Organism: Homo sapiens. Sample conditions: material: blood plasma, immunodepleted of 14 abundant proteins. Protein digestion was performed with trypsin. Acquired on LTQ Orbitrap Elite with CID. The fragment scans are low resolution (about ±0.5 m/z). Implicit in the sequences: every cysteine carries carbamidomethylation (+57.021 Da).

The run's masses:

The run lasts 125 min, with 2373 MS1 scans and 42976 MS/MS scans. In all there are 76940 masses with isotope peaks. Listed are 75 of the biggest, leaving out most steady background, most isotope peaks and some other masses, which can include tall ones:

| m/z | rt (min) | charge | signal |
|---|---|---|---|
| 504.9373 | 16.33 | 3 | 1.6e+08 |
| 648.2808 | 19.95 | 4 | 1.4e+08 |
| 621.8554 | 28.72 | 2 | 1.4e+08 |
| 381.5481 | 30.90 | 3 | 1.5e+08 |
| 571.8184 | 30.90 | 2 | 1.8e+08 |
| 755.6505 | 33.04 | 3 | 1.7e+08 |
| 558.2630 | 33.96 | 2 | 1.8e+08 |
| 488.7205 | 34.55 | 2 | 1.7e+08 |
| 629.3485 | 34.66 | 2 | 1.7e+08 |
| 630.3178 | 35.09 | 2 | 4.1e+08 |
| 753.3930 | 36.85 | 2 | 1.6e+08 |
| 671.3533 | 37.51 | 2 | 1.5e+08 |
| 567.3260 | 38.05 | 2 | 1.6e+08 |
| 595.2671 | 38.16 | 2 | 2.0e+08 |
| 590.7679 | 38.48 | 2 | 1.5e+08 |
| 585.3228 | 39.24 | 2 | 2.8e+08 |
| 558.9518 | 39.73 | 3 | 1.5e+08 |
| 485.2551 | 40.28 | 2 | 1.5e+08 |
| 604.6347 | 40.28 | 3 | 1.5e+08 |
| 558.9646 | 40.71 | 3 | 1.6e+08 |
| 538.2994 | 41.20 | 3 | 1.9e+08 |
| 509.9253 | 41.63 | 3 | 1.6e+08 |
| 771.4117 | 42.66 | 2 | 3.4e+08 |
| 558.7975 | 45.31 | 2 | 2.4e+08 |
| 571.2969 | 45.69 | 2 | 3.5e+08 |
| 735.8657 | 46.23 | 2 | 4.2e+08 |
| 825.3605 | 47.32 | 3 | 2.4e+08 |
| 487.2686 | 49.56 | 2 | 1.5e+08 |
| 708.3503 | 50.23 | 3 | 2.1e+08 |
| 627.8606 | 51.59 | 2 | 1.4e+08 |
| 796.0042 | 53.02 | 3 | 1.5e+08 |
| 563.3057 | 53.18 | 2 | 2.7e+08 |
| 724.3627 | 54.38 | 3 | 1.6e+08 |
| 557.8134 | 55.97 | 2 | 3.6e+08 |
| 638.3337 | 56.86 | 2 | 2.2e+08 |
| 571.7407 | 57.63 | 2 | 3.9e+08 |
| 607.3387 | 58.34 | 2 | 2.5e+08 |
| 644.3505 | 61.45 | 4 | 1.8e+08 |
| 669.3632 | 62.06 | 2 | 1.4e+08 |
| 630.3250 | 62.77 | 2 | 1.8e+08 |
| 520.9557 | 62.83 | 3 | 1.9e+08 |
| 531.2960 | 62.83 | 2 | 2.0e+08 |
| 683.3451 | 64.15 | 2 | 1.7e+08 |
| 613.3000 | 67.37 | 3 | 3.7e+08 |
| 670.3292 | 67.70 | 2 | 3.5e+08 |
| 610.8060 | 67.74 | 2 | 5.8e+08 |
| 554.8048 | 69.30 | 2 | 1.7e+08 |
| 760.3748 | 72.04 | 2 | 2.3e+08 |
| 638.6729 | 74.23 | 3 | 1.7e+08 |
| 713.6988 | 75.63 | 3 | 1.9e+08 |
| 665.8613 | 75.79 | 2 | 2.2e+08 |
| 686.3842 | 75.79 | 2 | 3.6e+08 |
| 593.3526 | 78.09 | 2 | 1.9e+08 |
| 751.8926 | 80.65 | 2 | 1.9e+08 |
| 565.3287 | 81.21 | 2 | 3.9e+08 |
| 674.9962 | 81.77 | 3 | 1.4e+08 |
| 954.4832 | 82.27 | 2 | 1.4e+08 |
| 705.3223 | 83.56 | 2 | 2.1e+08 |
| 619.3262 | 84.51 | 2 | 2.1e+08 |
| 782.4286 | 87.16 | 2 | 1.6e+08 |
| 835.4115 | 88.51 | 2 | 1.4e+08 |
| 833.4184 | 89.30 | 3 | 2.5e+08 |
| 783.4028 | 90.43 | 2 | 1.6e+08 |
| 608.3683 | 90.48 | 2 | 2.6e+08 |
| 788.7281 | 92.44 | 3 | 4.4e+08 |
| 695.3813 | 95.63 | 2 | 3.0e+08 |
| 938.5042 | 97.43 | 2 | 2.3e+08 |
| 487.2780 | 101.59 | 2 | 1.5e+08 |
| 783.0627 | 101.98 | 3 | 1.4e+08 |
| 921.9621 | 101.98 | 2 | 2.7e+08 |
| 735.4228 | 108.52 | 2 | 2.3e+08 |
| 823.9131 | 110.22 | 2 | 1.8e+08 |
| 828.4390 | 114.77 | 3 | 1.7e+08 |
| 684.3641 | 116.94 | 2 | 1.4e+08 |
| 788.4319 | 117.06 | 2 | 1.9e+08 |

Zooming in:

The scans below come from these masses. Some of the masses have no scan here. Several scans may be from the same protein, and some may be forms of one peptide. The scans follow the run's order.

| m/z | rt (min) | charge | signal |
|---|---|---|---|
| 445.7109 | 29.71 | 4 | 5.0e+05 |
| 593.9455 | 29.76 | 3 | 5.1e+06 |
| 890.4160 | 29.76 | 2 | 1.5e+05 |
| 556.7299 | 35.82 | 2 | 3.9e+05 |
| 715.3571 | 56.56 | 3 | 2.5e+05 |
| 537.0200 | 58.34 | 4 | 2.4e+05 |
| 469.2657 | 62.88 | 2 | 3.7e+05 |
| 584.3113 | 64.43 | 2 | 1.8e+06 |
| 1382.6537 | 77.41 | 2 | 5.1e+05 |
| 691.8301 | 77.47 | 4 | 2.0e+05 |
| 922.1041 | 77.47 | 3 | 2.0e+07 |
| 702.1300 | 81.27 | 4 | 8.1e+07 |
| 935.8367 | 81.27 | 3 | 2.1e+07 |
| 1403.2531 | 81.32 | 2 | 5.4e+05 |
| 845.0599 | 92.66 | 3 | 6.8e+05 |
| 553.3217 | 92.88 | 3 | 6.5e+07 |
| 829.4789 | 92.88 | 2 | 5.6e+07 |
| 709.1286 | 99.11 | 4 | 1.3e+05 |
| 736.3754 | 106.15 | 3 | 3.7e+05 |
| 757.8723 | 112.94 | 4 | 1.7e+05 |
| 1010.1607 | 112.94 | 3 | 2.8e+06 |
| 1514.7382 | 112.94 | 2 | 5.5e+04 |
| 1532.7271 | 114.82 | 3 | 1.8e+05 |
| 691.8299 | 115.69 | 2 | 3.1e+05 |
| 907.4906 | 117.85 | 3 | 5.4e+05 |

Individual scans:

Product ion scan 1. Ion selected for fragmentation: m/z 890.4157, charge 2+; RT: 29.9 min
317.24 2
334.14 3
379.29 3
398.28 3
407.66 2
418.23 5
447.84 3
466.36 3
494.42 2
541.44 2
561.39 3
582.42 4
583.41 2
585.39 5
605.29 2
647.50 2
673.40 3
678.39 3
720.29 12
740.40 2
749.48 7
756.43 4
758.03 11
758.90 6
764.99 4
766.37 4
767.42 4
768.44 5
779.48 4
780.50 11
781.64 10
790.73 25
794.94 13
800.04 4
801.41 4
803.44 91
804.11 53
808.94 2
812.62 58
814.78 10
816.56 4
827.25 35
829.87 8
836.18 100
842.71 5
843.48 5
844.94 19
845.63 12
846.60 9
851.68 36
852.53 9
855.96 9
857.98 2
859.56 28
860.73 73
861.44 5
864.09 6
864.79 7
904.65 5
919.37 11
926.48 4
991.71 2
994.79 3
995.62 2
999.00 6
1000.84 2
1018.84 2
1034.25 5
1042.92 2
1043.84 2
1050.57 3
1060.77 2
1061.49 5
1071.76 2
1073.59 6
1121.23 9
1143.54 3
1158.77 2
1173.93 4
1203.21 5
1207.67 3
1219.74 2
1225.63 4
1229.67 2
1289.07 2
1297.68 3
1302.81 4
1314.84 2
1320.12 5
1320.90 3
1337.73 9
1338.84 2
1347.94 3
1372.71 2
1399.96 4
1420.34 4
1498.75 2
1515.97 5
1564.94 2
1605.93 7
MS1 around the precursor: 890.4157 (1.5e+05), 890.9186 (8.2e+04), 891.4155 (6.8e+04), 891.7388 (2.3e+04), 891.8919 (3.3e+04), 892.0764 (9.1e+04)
Peptide matches:
- RCCQDGVTRLPMMR	good
Fragment ions:
b2 317.24
b4 605.29
y5 647.50
b5 720.29
y6 803.44
y13²⁺ 812.62

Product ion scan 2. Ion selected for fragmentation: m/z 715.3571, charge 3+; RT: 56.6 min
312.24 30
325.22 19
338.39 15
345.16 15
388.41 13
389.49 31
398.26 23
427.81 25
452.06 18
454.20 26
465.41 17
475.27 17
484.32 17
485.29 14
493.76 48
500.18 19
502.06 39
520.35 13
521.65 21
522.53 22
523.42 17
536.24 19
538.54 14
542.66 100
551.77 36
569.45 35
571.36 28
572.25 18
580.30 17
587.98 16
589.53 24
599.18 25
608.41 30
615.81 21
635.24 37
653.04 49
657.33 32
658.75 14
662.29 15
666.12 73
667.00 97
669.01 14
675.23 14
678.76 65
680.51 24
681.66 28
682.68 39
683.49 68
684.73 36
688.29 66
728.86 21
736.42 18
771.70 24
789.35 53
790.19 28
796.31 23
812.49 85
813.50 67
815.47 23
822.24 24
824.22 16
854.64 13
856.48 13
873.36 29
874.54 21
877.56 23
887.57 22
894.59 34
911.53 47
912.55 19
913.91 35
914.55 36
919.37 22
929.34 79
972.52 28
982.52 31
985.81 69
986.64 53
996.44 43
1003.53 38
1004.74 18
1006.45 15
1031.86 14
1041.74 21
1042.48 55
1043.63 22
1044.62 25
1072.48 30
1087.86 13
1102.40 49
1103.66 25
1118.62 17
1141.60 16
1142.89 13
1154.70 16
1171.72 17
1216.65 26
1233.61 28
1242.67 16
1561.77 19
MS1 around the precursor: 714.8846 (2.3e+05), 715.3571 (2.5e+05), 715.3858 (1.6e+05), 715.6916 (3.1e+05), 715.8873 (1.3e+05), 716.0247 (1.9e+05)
Peptide matches:
- MRPSTDTITVMVENSHGLR	firm
Fragment ions:
y3 345.16
b4-H2O 454.20
b9²⁺ 502.06
b10²⁺ 551.77
y5 569.45
y10²⁺ 571.36
b11-H2O²⁺ 608.41
b12²⁺ 667.00
y12²⁺ 678.76
y6 683.49
b6 688.29
y13²⁺ 728.86
b7 789.35
b7 isotope 790.19
y7 812.49
y8 911.53
y8 isotope 912.55
y17²⁺ or b17²⁺ 929.34
b18²⁺ 985.81
b9 1003.53
y9 1042.48
y9 isotope 1043.63
y10 1141.60
b11 1233.61
y11 1242.67

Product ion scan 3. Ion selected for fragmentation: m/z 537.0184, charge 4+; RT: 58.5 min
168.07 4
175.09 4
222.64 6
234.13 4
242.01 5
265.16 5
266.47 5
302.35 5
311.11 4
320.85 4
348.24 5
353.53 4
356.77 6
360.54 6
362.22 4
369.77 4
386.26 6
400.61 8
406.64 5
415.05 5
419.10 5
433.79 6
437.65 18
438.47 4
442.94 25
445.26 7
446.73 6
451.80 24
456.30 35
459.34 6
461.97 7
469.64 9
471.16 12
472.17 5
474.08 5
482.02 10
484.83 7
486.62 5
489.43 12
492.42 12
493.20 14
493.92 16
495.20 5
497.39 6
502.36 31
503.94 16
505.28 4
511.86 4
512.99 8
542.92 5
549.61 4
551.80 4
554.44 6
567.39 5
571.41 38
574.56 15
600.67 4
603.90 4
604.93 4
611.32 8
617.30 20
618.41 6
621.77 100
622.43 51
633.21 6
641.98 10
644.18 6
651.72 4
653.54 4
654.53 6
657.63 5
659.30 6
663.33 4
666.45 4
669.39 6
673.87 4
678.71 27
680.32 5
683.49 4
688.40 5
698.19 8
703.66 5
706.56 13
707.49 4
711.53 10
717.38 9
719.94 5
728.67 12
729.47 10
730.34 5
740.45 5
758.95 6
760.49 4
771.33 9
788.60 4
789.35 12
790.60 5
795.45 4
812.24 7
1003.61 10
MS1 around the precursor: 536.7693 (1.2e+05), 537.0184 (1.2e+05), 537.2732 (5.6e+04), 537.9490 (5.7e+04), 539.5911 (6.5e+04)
Peptide matches:
- MRPSTDTITVMVENSHGLR picked at isotope +1	good
Fragment ions:
y1 175.09
b8²⁺ 451.80
y8²⁺ 456.30
b9-H2O²⁺ 493.20
b9²⁺ 502.36
y9-H2O²⁺ 512.99
y10²⁺ 571.41
b11²⁺ 617.30
y11²⁺ 621.77
y12²⁺ 678.71
y6 683.49
b6 688.40
b7-H2O 771.33
b7 789.35
b9 1003.61

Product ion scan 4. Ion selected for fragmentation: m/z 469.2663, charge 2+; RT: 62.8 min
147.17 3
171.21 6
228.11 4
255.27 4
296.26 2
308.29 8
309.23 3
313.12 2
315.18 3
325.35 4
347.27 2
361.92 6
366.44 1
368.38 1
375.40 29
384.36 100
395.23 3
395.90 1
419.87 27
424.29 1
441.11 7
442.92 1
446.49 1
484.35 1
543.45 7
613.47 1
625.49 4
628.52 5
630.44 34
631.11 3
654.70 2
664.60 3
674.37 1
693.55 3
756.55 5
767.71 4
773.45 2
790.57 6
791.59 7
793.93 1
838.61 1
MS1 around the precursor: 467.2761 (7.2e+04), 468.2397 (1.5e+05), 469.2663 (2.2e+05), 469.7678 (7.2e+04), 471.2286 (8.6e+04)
Peptide matches:
- VAHSPWLK	firm
Fragment ions:
y1 147.17
b2 171.21
b3 308.29
y6-H2O²⁺ 375.40
y6²⁺ 384.36
b4 395.23
y7²⁺ 419.87
y4 543.45
y5 630.44
b7 791.59

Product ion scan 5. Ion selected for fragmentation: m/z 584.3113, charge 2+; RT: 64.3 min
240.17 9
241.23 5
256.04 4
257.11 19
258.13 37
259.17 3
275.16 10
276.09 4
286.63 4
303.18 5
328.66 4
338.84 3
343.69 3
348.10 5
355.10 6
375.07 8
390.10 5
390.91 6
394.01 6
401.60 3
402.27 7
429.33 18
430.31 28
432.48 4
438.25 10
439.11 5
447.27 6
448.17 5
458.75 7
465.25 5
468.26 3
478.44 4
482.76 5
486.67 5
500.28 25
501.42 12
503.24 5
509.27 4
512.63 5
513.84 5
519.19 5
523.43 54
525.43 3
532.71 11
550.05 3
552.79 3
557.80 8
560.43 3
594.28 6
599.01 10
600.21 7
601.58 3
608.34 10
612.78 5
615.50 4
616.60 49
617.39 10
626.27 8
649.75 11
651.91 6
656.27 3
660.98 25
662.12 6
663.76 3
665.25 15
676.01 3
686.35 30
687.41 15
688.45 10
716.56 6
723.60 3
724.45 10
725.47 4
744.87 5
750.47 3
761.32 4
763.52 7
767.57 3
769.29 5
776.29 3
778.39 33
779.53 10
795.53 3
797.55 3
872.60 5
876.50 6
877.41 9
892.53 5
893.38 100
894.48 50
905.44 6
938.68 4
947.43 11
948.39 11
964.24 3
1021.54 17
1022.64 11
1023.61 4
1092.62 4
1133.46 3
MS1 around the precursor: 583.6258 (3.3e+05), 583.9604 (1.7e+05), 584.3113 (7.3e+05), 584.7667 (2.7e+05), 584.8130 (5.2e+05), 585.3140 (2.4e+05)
Peptide matches:
- [Formyl]-YRVFALDQK	tentative
Fragment ions:
y2-H2O 257.11
y2-NH3 258.13
y2 275.16
b2 348.10
y3 390.10
b3-H2O 429.33
b3-NH3 430.31
b3 447.27
y4 503.24
b4 594.28
b5 665.25
b6-NH3 761.32
b6 778.39
b6 isotope 779.53
b7 893.38
b7 isotope 894.48
b8 1021.54
b8 isotope 1022.64

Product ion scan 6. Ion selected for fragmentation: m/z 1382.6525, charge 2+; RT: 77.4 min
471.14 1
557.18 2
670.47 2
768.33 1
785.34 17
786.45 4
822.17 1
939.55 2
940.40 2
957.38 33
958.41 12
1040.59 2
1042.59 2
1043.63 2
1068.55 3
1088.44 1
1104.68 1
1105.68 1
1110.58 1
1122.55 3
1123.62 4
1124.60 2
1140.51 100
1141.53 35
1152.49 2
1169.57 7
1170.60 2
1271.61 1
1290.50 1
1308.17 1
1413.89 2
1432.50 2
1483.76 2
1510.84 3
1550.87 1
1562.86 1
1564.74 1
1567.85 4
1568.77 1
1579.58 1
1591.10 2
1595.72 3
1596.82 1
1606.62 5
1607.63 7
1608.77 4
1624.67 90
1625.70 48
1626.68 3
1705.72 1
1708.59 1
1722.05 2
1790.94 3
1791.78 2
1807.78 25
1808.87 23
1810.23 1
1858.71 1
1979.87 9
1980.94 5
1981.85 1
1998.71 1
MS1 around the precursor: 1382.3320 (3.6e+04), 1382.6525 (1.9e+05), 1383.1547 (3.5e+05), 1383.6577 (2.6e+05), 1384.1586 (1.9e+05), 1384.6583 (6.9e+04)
Peptide matches:
- GRTLEIPGNSDPNMIPDGDFNSYVR	good
Fragment ions:
b5 557.18
b6 670.47
y6 785.34
y6 isotope 786.45
y8 957.38
y8 isotope 958.41
b11-H2O 1122.55
b11-NH3 1123.62
b11-NH3 isotope 1124.60
b11 1140.51
b11 isotope 1141.53
y10 1169.57
y10 isotope 1170.60
a15 1567.85
b15 1595.72
b15 isotope 1596.82
y14-H2O 1606.62
y14-NH3 1607.63
y14-NH3 isotope 1608.77
y14 1624.67
y14 isotope 1625.70
b17 1807.78
b17 isotope 1808.87
b19 1979.87
b19 isotope 1980.94

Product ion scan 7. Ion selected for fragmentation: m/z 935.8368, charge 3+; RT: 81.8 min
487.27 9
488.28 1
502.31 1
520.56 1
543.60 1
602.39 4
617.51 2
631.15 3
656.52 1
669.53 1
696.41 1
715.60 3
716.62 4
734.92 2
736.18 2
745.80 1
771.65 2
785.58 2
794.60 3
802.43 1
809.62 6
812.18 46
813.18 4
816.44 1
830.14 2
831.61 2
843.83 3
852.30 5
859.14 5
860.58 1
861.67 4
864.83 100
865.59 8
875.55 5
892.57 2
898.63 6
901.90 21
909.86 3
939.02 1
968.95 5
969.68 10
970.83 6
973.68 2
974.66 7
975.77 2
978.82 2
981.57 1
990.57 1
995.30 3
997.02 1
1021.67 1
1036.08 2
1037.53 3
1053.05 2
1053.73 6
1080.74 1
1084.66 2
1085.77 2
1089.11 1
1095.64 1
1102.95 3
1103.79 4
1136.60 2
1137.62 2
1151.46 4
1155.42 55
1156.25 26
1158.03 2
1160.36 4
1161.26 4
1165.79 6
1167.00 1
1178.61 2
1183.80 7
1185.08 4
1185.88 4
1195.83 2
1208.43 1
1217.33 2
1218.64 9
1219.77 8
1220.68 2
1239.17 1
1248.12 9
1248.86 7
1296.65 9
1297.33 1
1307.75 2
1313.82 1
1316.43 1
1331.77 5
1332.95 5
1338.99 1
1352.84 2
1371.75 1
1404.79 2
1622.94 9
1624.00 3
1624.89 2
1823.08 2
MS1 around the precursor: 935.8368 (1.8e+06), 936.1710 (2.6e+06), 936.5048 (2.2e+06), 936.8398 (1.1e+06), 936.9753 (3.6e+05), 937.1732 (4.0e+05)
Peptide matches:
- ITPGKPYILTVPGHLDEMQLDIQAR	firm
Fragment ions:
y4 487.27
y4 isotope 488.28
y5 602.39
y6 715.60
b15²⁺ 794.60
y14²⁺ 812.18
y15²⁺ 861.67
y23³⁺ 864.83
y8 974.66
y8 isotope 975.77
b20²⁺ 1102.95
y9 1103.79
y20²⁺ 1155.42
b21²⁺ 1160.36
b11-H2O 1165.79
b11 1183.80
y10 1218.64
y10 isotope 1219.77
y22²⁺ 1248.12
y23²⁺ 1296.65
y11 1331.77
y11 isotope 1332.95
y14 1622.94
y14 isotope 1624.00
y16 1823.08

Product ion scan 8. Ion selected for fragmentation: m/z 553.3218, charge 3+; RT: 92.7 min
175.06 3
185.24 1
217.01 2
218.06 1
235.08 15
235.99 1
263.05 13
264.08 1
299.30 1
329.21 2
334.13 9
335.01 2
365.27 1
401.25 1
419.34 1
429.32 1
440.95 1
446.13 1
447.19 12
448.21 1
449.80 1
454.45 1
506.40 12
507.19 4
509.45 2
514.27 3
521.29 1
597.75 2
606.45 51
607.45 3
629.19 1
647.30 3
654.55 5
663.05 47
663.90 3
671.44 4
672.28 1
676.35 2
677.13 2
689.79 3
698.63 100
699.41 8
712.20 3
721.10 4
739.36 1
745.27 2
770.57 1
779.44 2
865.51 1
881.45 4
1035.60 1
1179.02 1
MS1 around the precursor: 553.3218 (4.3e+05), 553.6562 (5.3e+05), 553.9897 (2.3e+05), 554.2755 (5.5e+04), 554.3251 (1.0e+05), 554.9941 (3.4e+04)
Peptide matches:
- DFALLSLQVPLKDAK	firm
Fragment ions:
a2 235.08
b2 263.05
b3 334.13
b4 447.19
b4 isotope 448.21
y9²⁺ 506.40
y11²⁺ 606.45
b6 647.30
y12²⁺ 663.05
y6 671.44
y6 isotope 672.28
y13²⁺ 698.63
b13²⁺ 721.10
y8-NH3 881.45

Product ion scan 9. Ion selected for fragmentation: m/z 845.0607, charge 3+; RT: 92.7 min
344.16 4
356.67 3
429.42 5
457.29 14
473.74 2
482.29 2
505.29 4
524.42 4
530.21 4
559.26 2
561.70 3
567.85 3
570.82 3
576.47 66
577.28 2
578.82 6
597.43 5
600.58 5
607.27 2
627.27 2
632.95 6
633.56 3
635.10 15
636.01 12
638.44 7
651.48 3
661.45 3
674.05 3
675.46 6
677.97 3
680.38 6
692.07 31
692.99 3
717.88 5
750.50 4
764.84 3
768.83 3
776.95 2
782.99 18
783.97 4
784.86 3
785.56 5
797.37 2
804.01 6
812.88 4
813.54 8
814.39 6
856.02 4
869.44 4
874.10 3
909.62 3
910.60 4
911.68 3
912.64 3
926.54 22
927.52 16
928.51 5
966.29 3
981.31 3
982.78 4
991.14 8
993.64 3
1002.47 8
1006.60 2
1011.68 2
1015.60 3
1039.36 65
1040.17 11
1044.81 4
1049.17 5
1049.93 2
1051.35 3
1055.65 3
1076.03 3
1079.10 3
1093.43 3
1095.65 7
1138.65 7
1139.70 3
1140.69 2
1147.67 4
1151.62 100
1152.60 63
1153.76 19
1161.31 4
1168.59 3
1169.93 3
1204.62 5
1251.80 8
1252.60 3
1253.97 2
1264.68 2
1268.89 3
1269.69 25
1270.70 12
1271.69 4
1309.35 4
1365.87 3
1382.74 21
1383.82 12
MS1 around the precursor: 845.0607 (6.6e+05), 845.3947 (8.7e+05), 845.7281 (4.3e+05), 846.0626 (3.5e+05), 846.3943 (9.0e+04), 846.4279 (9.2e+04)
Peptide matches:
- TLEIPGNSDPNMIPD[Dehydrated]GDFNSYVR	speculative
- TLEIPGNSDPNMIPDGD[Dehydrated]FNSYVR	speculative
Positional isomers that this scan does not fully resolve.
Fragment ions for the first candidate:
b4 457.29
y4 524.42
y10²⁺ 576.47
y11²⁺ 632.95
y5 638.44
b13²⁺ 692.07
y6 785.56
y14²⁺ 804.01
b10-H2O 1006.60
y19²⁺ 1039.36
y20²⁺ 1095.65
b11 1138.65
b11 isotope 1139.70
y10 1151.62
y10 isotope 1152.60
y11 1264.68
b12 1269.69
b12 isotope 1270.70
b13 1382.74
b13 isotope 1383.82

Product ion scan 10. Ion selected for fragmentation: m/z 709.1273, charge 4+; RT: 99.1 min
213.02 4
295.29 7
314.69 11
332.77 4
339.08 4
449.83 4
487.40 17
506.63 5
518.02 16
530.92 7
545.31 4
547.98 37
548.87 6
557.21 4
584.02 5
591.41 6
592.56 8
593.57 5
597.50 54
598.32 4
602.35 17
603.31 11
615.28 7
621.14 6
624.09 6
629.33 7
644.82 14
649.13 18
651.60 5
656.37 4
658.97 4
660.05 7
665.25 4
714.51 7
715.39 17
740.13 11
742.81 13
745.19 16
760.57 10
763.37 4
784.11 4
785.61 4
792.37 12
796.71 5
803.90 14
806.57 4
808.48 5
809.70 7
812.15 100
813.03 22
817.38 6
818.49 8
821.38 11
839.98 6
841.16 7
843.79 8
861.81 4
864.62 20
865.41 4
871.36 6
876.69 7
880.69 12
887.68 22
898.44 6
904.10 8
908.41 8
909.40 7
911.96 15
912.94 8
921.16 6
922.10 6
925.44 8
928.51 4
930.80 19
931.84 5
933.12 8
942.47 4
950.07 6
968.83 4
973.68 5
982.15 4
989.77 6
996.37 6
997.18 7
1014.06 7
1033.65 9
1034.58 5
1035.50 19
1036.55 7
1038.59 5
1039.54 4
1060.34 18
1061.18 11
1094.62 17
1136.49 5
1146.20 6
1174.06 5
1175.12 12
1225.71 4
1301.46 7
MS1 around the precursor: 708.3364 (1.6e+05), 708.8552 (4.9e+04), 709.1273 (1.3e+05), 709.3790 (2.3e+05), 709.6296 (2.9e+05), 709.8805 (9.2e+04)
Relative to scan 7, the neutral mass is about 27.99 Da heavier. Recurring here: that scan's y4, y5, y6, y14²⁺ and y23³⁺. Shifted by that mass, divided by the ion's charge: scan 7's b15²⁺ to 808.48.
Peptide matches:
- [Formyl]-ITPGKPYILTVPGHLDEMQLDIQAR	tentative
Fragment ions:
y4 487.40
b10-H2O²⁺ 547.98
b11-H2O²⁺ 597.50
y5 602.35
y6 715.39
y13²⁺ 763.37
b15²⁺ 808.48
y14²⁺ 812.15
y23³⁺ 864.62
y16²⁺ 911.96
b17²⁺ 930.80
b19²⁺ 1060.34
b10-H2O 1094.62

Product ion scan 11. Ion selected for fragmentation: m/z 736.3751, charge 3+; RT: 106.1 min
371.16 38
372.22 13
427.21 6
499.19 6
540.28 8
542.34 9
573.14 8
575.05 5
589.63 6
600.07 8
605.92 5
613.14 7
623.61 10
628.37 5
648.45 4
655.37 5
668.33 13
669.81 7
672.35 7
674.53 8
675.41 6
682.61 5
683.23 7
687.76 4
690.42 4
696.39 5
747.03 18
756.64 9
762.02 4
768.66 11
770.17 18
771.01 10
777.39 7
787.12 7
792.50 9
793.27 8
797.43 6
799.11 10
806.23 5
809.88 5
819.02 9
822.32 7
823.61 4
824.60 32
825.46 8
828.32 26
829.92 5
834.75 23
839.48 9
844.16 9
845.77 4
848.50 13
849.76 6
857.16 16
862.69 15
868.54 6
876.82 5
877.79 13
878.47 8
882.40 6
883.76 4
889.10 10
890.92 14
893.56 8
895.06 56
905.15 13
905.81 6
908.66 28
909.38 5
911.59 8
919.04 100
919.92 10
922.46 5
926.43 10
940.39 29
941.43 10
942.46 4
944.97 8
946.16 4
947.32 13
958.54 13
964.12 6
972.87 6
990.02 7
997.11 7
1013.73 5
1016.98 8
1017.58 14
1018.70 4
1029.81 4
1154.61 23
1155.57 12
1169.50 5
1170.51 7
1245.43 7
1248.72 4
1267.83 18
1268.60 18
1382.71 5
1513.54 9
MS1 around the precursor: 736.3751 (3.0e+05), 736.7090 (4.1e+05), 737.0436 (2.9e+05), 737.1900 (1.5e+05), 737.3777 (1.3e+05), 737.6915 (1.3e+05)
Peptide matches: unassigned

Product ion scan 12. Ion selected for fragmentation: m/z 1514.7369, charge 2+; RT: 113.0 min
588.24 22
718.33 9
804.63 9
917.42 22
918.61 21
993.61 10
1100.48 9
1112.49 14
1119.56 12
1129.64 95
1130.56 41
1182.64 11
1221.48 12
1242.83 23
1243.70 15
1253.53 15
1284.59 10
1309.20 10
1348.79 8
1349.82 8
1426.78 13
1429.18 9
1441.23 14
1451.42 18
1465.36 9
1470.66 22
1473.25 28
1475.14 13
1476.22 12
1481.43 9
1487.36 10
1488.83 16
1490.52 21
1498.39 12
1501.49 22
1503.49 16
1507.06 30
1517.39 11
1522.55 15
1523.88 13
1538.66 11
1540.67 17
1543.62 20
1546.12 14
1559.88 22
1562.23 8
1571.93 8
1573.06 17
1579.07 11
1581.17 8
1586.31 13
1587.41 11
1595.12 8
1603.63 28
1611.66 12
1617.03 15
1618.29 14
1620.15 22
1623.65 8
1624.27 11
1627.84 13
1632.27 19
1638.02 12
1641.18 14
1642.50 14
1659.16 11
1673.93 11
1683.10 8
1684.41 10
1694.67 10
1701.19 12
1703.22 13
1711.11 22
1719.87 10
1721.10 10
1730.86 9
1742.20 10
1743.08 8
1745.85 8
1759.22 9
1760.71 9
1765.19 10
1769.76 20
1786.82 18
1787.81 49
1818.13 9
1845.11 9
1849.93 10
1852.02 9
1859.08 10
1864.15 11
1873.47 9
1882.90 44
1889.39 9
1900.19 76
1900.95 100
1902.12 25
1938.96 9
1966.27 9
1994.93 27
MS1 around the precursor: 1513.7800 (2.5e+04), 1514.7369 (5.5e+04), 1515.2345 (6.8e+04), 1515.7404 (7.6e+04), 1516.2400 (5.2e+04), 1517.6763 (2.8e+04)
Peptide matches:
- KEVYMPSSIFQDDFVIPDISEPGTWK	good
Fragment ions:
y5 588.24
y8 917.42
y10-NH3 1112.49
y10 1129.64
y10 isotope 1130.56
b10 1182.64
y13 1488.83
b13 1540.67
y14 1603.63
b15-NH3 1769.76
b15 1786.82
b16-NH3 1882.90
b16 1900.19

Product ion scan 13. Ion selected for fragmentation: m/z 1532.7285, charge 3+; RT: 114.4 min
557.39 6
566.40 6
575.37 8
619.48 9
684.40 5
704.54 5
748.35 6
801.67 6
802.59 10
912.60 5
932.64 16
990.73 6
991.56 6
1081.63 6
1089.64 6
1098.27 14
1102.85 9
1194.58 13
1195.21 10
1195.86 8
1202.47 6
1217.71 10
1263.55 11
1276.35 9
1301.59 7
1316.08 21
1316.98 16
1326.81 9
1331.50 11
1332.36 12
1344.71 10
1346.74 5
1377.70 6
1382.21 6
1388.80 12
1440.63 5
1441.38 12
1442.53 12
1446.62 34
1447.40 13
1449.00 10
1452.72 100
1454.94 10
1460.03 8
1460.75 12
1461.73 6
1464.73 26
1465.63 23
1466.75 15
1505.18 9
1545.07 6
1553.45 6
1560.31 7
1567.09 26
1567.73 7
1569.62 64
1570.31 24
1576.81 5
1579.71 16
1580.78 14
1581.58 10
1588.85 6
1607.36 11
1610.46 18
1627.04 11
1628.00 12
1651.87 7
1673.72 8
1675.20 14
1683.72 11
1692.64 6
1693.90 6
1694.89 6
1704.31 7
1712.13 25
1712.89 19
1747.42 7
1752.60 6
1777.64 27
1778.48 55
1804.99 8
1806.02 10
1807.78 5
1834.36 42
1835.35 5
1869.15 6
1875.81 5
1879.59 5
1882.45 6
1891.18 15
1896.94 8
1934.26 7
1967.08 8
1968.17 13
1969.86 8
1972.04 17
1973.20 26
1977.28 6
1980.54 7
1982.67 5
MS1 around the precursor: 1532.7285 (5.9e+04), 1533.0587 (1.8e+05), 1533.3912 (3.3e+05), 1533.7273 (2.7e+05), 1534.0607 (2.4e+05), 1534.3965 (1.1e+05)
Peptide matches:
- LEPGKEYLIMGLDGATYDLEGHPQYLLDSNSWIEEMPSER	firm
Fragment ions:
y5 619.48
y6 748.35
b8-H2O 912.60
y20²⁺ 1194.58
y10 1263.55
y22²⁺ 1316.08
b12-H2O or b35³⁺ 1326.81
b12 1344.71
y11 1377.70
b26²⁺ 1452.72
y24²⁺ 1454.94
y12 1464.73
y12 isotope 1465.63
y25²⁺ 1505.18
y27-H2O²⁺ 1560.31
b28²⁺ 1567.09
y27²⁺ 1569.62
y13 1579.71
y13 isotope 1580.78
b29²⁺ 1610.46
y28²⁺ 1627.04
y29²⁺ 1683.72
y14 1692.64
y30²⁺ 1712.13
y31²⁺ 1777.64
y15 1806.02
b18 1967.08
y34²⁺ 1972.04
b35-H2O²⁺ 1980.54

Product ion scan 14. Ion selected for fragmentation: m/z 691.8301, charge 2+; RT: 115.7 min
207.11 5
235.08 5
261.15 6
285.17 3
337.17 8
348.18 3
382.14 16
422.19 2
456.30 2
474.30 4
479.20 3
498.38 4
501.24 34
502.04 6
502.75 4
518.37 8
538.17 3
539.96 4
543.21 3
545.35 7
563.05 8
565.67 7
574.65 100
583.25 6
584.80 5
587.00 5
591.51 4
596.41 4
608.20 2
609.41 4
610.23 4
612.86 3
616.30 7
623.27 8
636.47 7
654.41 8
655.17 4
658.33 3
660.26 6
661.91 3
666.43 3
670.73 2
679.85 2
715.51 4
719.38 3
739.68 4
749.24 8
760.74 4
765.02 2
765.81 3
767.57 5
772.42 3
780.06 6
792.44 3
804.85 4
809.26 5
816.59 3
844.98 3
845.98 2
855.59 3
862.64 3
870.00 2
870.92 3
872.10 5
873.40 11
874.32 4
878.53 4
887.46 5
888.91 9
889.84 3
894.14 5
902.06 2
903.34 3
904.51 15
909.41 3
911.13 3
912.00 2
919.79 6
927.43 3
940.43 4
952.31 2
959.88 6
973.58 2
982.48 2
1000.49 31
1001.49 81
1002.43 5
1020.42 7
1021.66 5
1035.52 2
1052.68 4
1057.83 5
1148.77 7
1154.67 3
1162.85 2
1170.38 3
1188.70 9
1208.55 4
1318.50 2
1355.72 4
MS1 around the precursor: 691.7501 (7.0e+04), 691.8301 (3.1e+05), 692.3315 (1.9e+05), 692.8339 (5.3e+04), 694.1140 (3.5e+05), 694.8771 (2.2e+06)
Peptide matches:
- SFFPEN[Deamidated]WLWR	good
Fragment ions:
a2 207.11
b2 235.08
b3 382.14
y3-H2O 456.30
y3 474.30
b4 479.20
y7²⁺ 501.24
y8²⁺ 574.65
b5 608.20
y4 660.26
y6-NH3 887.46
y6 904.51
b7 909.41
y7 1001.49
y7 isotope 1002.43
b9 1208.55

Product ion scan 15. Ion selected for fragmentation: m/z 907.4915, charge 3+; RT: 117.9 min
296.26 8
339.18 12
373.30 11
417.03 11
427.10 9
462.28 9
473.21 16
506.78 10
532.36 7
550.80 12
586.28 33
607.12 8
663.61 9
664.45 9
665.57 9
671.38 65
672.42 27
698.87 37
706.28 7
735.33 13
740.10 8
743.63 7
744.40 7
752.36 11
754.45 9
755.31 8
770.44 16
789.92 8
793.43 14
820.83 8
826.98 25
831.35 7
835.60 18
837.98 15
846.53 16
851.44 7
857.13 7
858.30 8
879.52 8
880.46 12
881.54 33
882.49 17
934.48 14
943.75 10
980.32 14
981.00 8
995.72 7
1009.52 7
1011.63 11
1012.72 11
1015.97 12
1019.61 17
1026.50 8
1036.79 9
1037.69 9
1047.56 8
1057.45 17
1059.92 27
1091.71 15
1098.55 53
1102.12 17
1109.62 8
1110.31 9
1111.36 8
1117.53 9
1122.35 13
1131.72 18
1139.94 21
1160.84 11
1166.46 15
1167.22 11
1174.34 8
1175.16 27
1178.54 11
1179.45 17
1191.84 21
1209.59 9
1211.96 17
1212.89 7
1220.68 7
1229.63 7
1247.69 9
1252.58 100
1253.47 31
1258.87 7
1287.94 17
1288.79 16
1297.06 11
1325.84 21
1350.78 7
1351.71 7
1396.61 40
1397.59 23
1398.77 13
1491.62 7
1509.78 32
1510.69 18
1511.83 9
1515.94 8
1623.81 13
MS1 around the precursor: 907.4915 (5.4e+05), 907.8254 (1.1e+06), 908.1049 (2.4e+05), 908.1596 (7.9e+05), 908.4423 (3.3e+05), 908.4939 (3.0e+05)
Against scan 8, this peptide measures about 1062.51 Da heavier. Shared peaks include scan 8's y6. Moved by the same mass, divided by the ion's charge: that scan's b3 to 1396.61 (b12 here), b4 to 1509.78 (b13 here), b13²⁺ to 1252.58 (b22²⁺ here).
Peptide matches:
- [Formyl]-VDFTLSSERDFALLSLQVPLKDAK	fair
Fragment ions:
b4-H2O 473.21
b9²⁺ 532.36
b5-H2O 586.28
y6 671.38
y6 isotope 672.42
b12²⁺ or y13²⁺ 698.87
y7 770.44
y22³⁺ 826.98
b15-H2O²⁺ 846.53
y8-H2O 880.46
y8-NH3 881.54
y8-NH3 isotope 882.49
y9 1011.63
y18²⁺ 1015.97
y10 1098.55
y21²⁺ 1166.46
b10 1178.54
y11 1211.96
y11 isotope 1212.89
b22²⁺ 1252.58
b23²⁺ 1287.94
y23²⁺ 1297.06
b12 1396.61
b12 isotope 1397.59
b13 1509.78
b13 isotope 1510.69

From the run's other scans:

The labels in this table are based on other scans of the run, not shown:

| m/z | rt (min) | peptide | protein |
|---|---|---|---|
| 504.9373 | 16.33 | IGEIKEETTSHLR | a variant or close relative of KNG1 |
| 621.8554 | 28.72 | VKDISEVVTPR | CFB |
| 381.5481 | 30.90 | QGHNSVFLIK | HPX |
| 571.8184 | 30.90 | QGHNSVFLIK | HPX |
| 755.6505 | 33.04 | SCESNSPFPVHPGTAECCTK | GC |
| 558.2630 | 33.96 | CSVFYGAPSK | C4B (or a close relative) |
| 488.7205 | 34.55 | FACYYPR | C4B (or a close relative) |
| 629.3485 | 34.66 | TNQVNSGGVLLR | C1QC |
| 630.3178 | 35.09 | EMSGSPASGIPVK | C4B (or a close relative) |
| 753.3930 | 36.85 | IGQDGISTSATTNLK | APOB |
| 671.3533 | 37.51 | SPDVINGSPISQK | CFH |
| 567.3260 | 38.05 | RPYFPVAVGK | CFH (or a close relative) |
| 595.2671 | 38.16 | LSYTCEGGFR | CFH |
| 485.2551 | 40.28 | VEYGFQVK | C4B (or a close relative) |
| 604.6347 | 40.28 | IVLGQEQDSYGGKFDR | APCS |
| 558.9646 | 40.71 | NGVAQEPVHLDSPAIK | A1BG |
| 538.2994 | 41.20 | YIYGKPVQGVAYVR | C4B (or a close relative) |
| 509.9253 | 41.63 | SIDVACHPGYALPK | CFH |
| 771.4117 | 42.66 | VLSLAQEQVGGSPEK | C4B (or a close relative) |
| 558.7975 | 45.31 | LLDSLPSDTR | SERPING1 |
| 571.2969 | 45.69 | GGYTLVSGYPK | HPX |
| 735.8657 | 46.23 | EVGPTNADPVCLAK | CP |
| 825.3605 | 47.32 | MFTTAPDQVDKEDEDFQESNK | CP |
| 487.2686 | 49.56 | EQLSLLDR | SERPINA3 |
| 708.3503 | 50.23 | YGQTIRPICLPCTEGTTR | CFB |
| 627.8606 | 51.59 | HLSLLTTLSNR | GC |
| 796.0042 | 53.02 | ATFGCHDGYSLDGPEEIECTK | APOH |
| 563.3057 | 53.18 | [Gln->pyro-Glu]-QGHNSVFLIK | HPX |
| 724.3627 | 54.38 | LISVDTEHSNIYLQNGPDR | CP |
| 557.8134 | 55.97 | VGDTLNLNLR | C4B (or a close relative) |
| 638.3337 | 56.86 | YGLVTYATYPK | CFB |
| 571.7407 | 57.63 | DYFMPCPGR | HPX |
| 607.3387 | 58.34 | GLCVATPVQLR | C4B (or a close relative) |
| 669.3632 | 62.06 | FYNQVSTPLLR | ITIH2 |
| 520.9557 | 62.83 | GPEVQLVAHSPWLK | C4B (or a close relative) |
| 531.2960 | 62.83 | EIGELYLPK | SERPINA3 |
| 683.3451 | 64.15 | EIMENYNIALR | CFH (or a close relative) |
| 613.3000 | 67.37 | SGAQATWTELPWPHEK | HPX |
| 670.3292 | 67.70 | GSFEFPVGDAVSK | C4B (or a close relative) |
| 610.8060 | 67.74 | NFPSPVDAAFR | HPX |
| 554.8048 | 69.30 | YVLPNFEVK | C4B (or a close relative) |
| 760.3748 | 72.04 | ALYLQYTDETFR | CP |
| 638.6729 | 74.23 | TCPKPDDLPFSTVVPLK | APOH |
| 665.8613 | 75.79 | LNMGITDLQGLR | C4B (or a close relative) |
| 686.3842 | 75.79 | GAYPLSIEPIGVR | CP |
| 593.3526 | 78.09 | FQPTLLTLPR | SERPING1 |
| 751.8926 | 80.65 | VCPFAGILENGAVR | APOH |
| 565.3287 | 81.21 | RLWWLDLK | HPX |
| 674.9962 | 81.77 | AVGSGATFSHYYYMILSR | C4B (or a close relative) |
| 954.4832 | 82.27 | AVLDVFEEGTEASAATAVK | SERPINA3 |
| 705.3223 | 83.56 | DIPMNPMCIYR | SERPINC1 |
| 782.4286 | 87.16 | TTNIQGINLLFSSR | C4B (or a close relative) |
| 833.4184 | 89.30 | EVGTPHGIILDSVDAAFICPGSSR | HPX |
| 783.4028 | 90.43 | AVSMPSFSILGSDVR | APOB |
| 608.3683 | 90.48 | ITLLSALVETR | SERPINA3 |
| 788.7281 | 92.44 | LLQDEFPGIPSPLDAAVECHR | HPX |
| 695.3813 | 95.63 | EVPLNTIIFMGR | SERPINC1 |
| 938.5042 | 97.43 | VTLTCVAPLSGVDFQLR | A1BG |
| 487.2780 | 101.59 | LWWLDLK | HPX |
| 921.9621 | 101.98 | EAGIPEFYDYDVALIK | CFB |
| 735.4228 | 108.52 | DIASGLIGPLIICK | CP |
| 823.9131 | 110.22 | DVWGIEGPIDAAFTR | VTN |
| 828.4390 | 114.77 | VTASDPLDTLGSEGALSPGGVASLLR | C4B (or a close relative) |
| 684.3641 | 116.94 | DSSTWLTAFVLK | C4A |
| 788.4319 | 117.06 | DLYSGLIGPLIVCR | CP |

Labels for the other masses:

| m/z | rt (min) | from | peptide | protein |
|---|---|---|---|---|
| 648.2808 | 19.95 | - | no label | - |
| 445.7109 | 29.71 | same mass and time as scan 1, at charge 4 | RCCQDGVTRLPMMR | C4B (or a close relative) |
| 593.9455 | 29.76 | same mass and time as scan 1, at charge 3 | RCCQDGVTRLPMMR | C4B (or a close relative) |
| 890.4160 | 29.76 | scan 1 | RCCQDGVTRLPMMR | C4B (or a close relative) |
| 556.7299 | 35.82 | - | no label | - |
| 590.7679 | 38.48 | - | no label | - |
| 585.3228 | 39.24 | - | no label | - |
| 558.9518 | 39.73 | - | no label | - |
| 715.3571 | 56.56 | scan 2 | MRPSTDTITVMVENSHGLR | C4B (or a close relative) |
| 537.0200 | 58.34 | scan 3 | MRPSTDTITVMVENSHGLR picked at isotope +1 | C4B (or a close relative) |
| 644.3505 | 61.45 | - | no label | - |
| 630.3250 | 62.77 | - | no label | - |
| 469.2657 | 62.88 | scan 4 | VAHSPWLK | C4B (or a close relative) |
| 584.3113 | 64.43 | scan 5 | [Formyl]-YRVFALDQK (uncertain) | C4B (or a close relative), if the peptide is right |
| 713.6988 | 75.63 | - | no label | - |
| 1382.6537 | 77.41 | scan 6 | GRTLEIPGNSDPNMIPDGDFNSYVR | C4B (or a close relative) |
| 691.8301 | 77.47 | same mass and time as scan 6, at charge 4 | GRTLEIPGNSDPNMIPDGDFNSYVR | C4B (or a close relative) |
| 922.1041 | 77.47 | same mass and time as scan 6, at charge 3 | GRTLEIPGNSDPNMIPDGDFNSYVR | C4B (or a close relative) |
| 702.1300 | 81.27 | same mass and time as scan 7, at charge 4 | ITPGKPYILTVPGHLDEMQLDIQAR | C4B (or a close relative) |
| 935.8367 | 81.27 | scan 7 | ITPGKPYILTVPGHLDEMQLDIQAR | C4B (or a close relative) |
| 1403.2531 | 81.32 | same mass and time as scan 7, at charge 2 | ITPGKPYILTVPGHLDEMQLDIQAR | C4B (or a close relative) |
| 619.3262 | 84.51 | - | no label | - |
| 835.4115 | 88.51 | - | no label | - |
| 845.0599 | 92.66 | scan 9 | TLEIPGNSDPNMIPD[Dehydrated]GDFNSYVR (only a guess) | C4B (or a close relative), if the peptide is right |
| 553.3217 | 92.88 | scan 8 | DFALLSLQVPLKDAK | C4B (or a close relative) |
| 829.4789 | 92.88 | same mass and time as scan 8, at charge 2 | DFALLSLQVPLKDAK | C4B (or a close relative) |
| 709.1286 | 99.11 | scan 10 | [Formyl]-ITPGKPYILTVPGHLDEMQLDIQAR (uncertain) | C4B (or a close relative), if the peptide is right |
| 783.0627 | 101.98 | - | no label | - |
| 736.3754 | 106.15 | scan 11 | no label | - |
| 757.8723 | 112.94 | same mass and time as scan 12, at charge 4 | KEVYMPSSIFQDDFVIPDISEPGTWK | C4B (or a close relative) |
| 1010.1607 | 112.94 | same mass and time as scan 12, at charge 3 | KEVYMPSSIFQDDFVIPDISEPGTWK | C4B (or a close relative) |
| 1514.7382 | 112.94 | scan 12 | KEVYMPSSIFQDDFVIPDISEPGTWK | C4B (or a close relative) |
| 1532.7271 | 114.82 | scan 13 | LEPGKEYLIMGLDGATYDLEGHPQYLLDSNSWIEEMPSER | C4B (or a close relative) |
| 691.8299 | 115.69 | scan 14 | SFFPEN[Deamidated]WLWR | C4B (or a close relative) |
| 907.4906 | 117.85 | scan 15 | [Formyl]-VDFTLSSERDFALLSLQVPLKDAK (uncertain) | C4B (or a close relative), if the peptide is right |

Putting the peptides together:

- Scans 1, 2, 3, 4, 6, 7, 8, 12, 13 and 14: 9 peptides of Complement C4-B (C4B, P0C0L5). These scans cover residues 81-95, 111-118, 167-185, 189-214, 245-269, 701-714, 776-785, 955-979 and 1677-1716 of its 1744 residues. Each could also come from a close relative. Scans 5, 9, 10 and 15 may belong here too.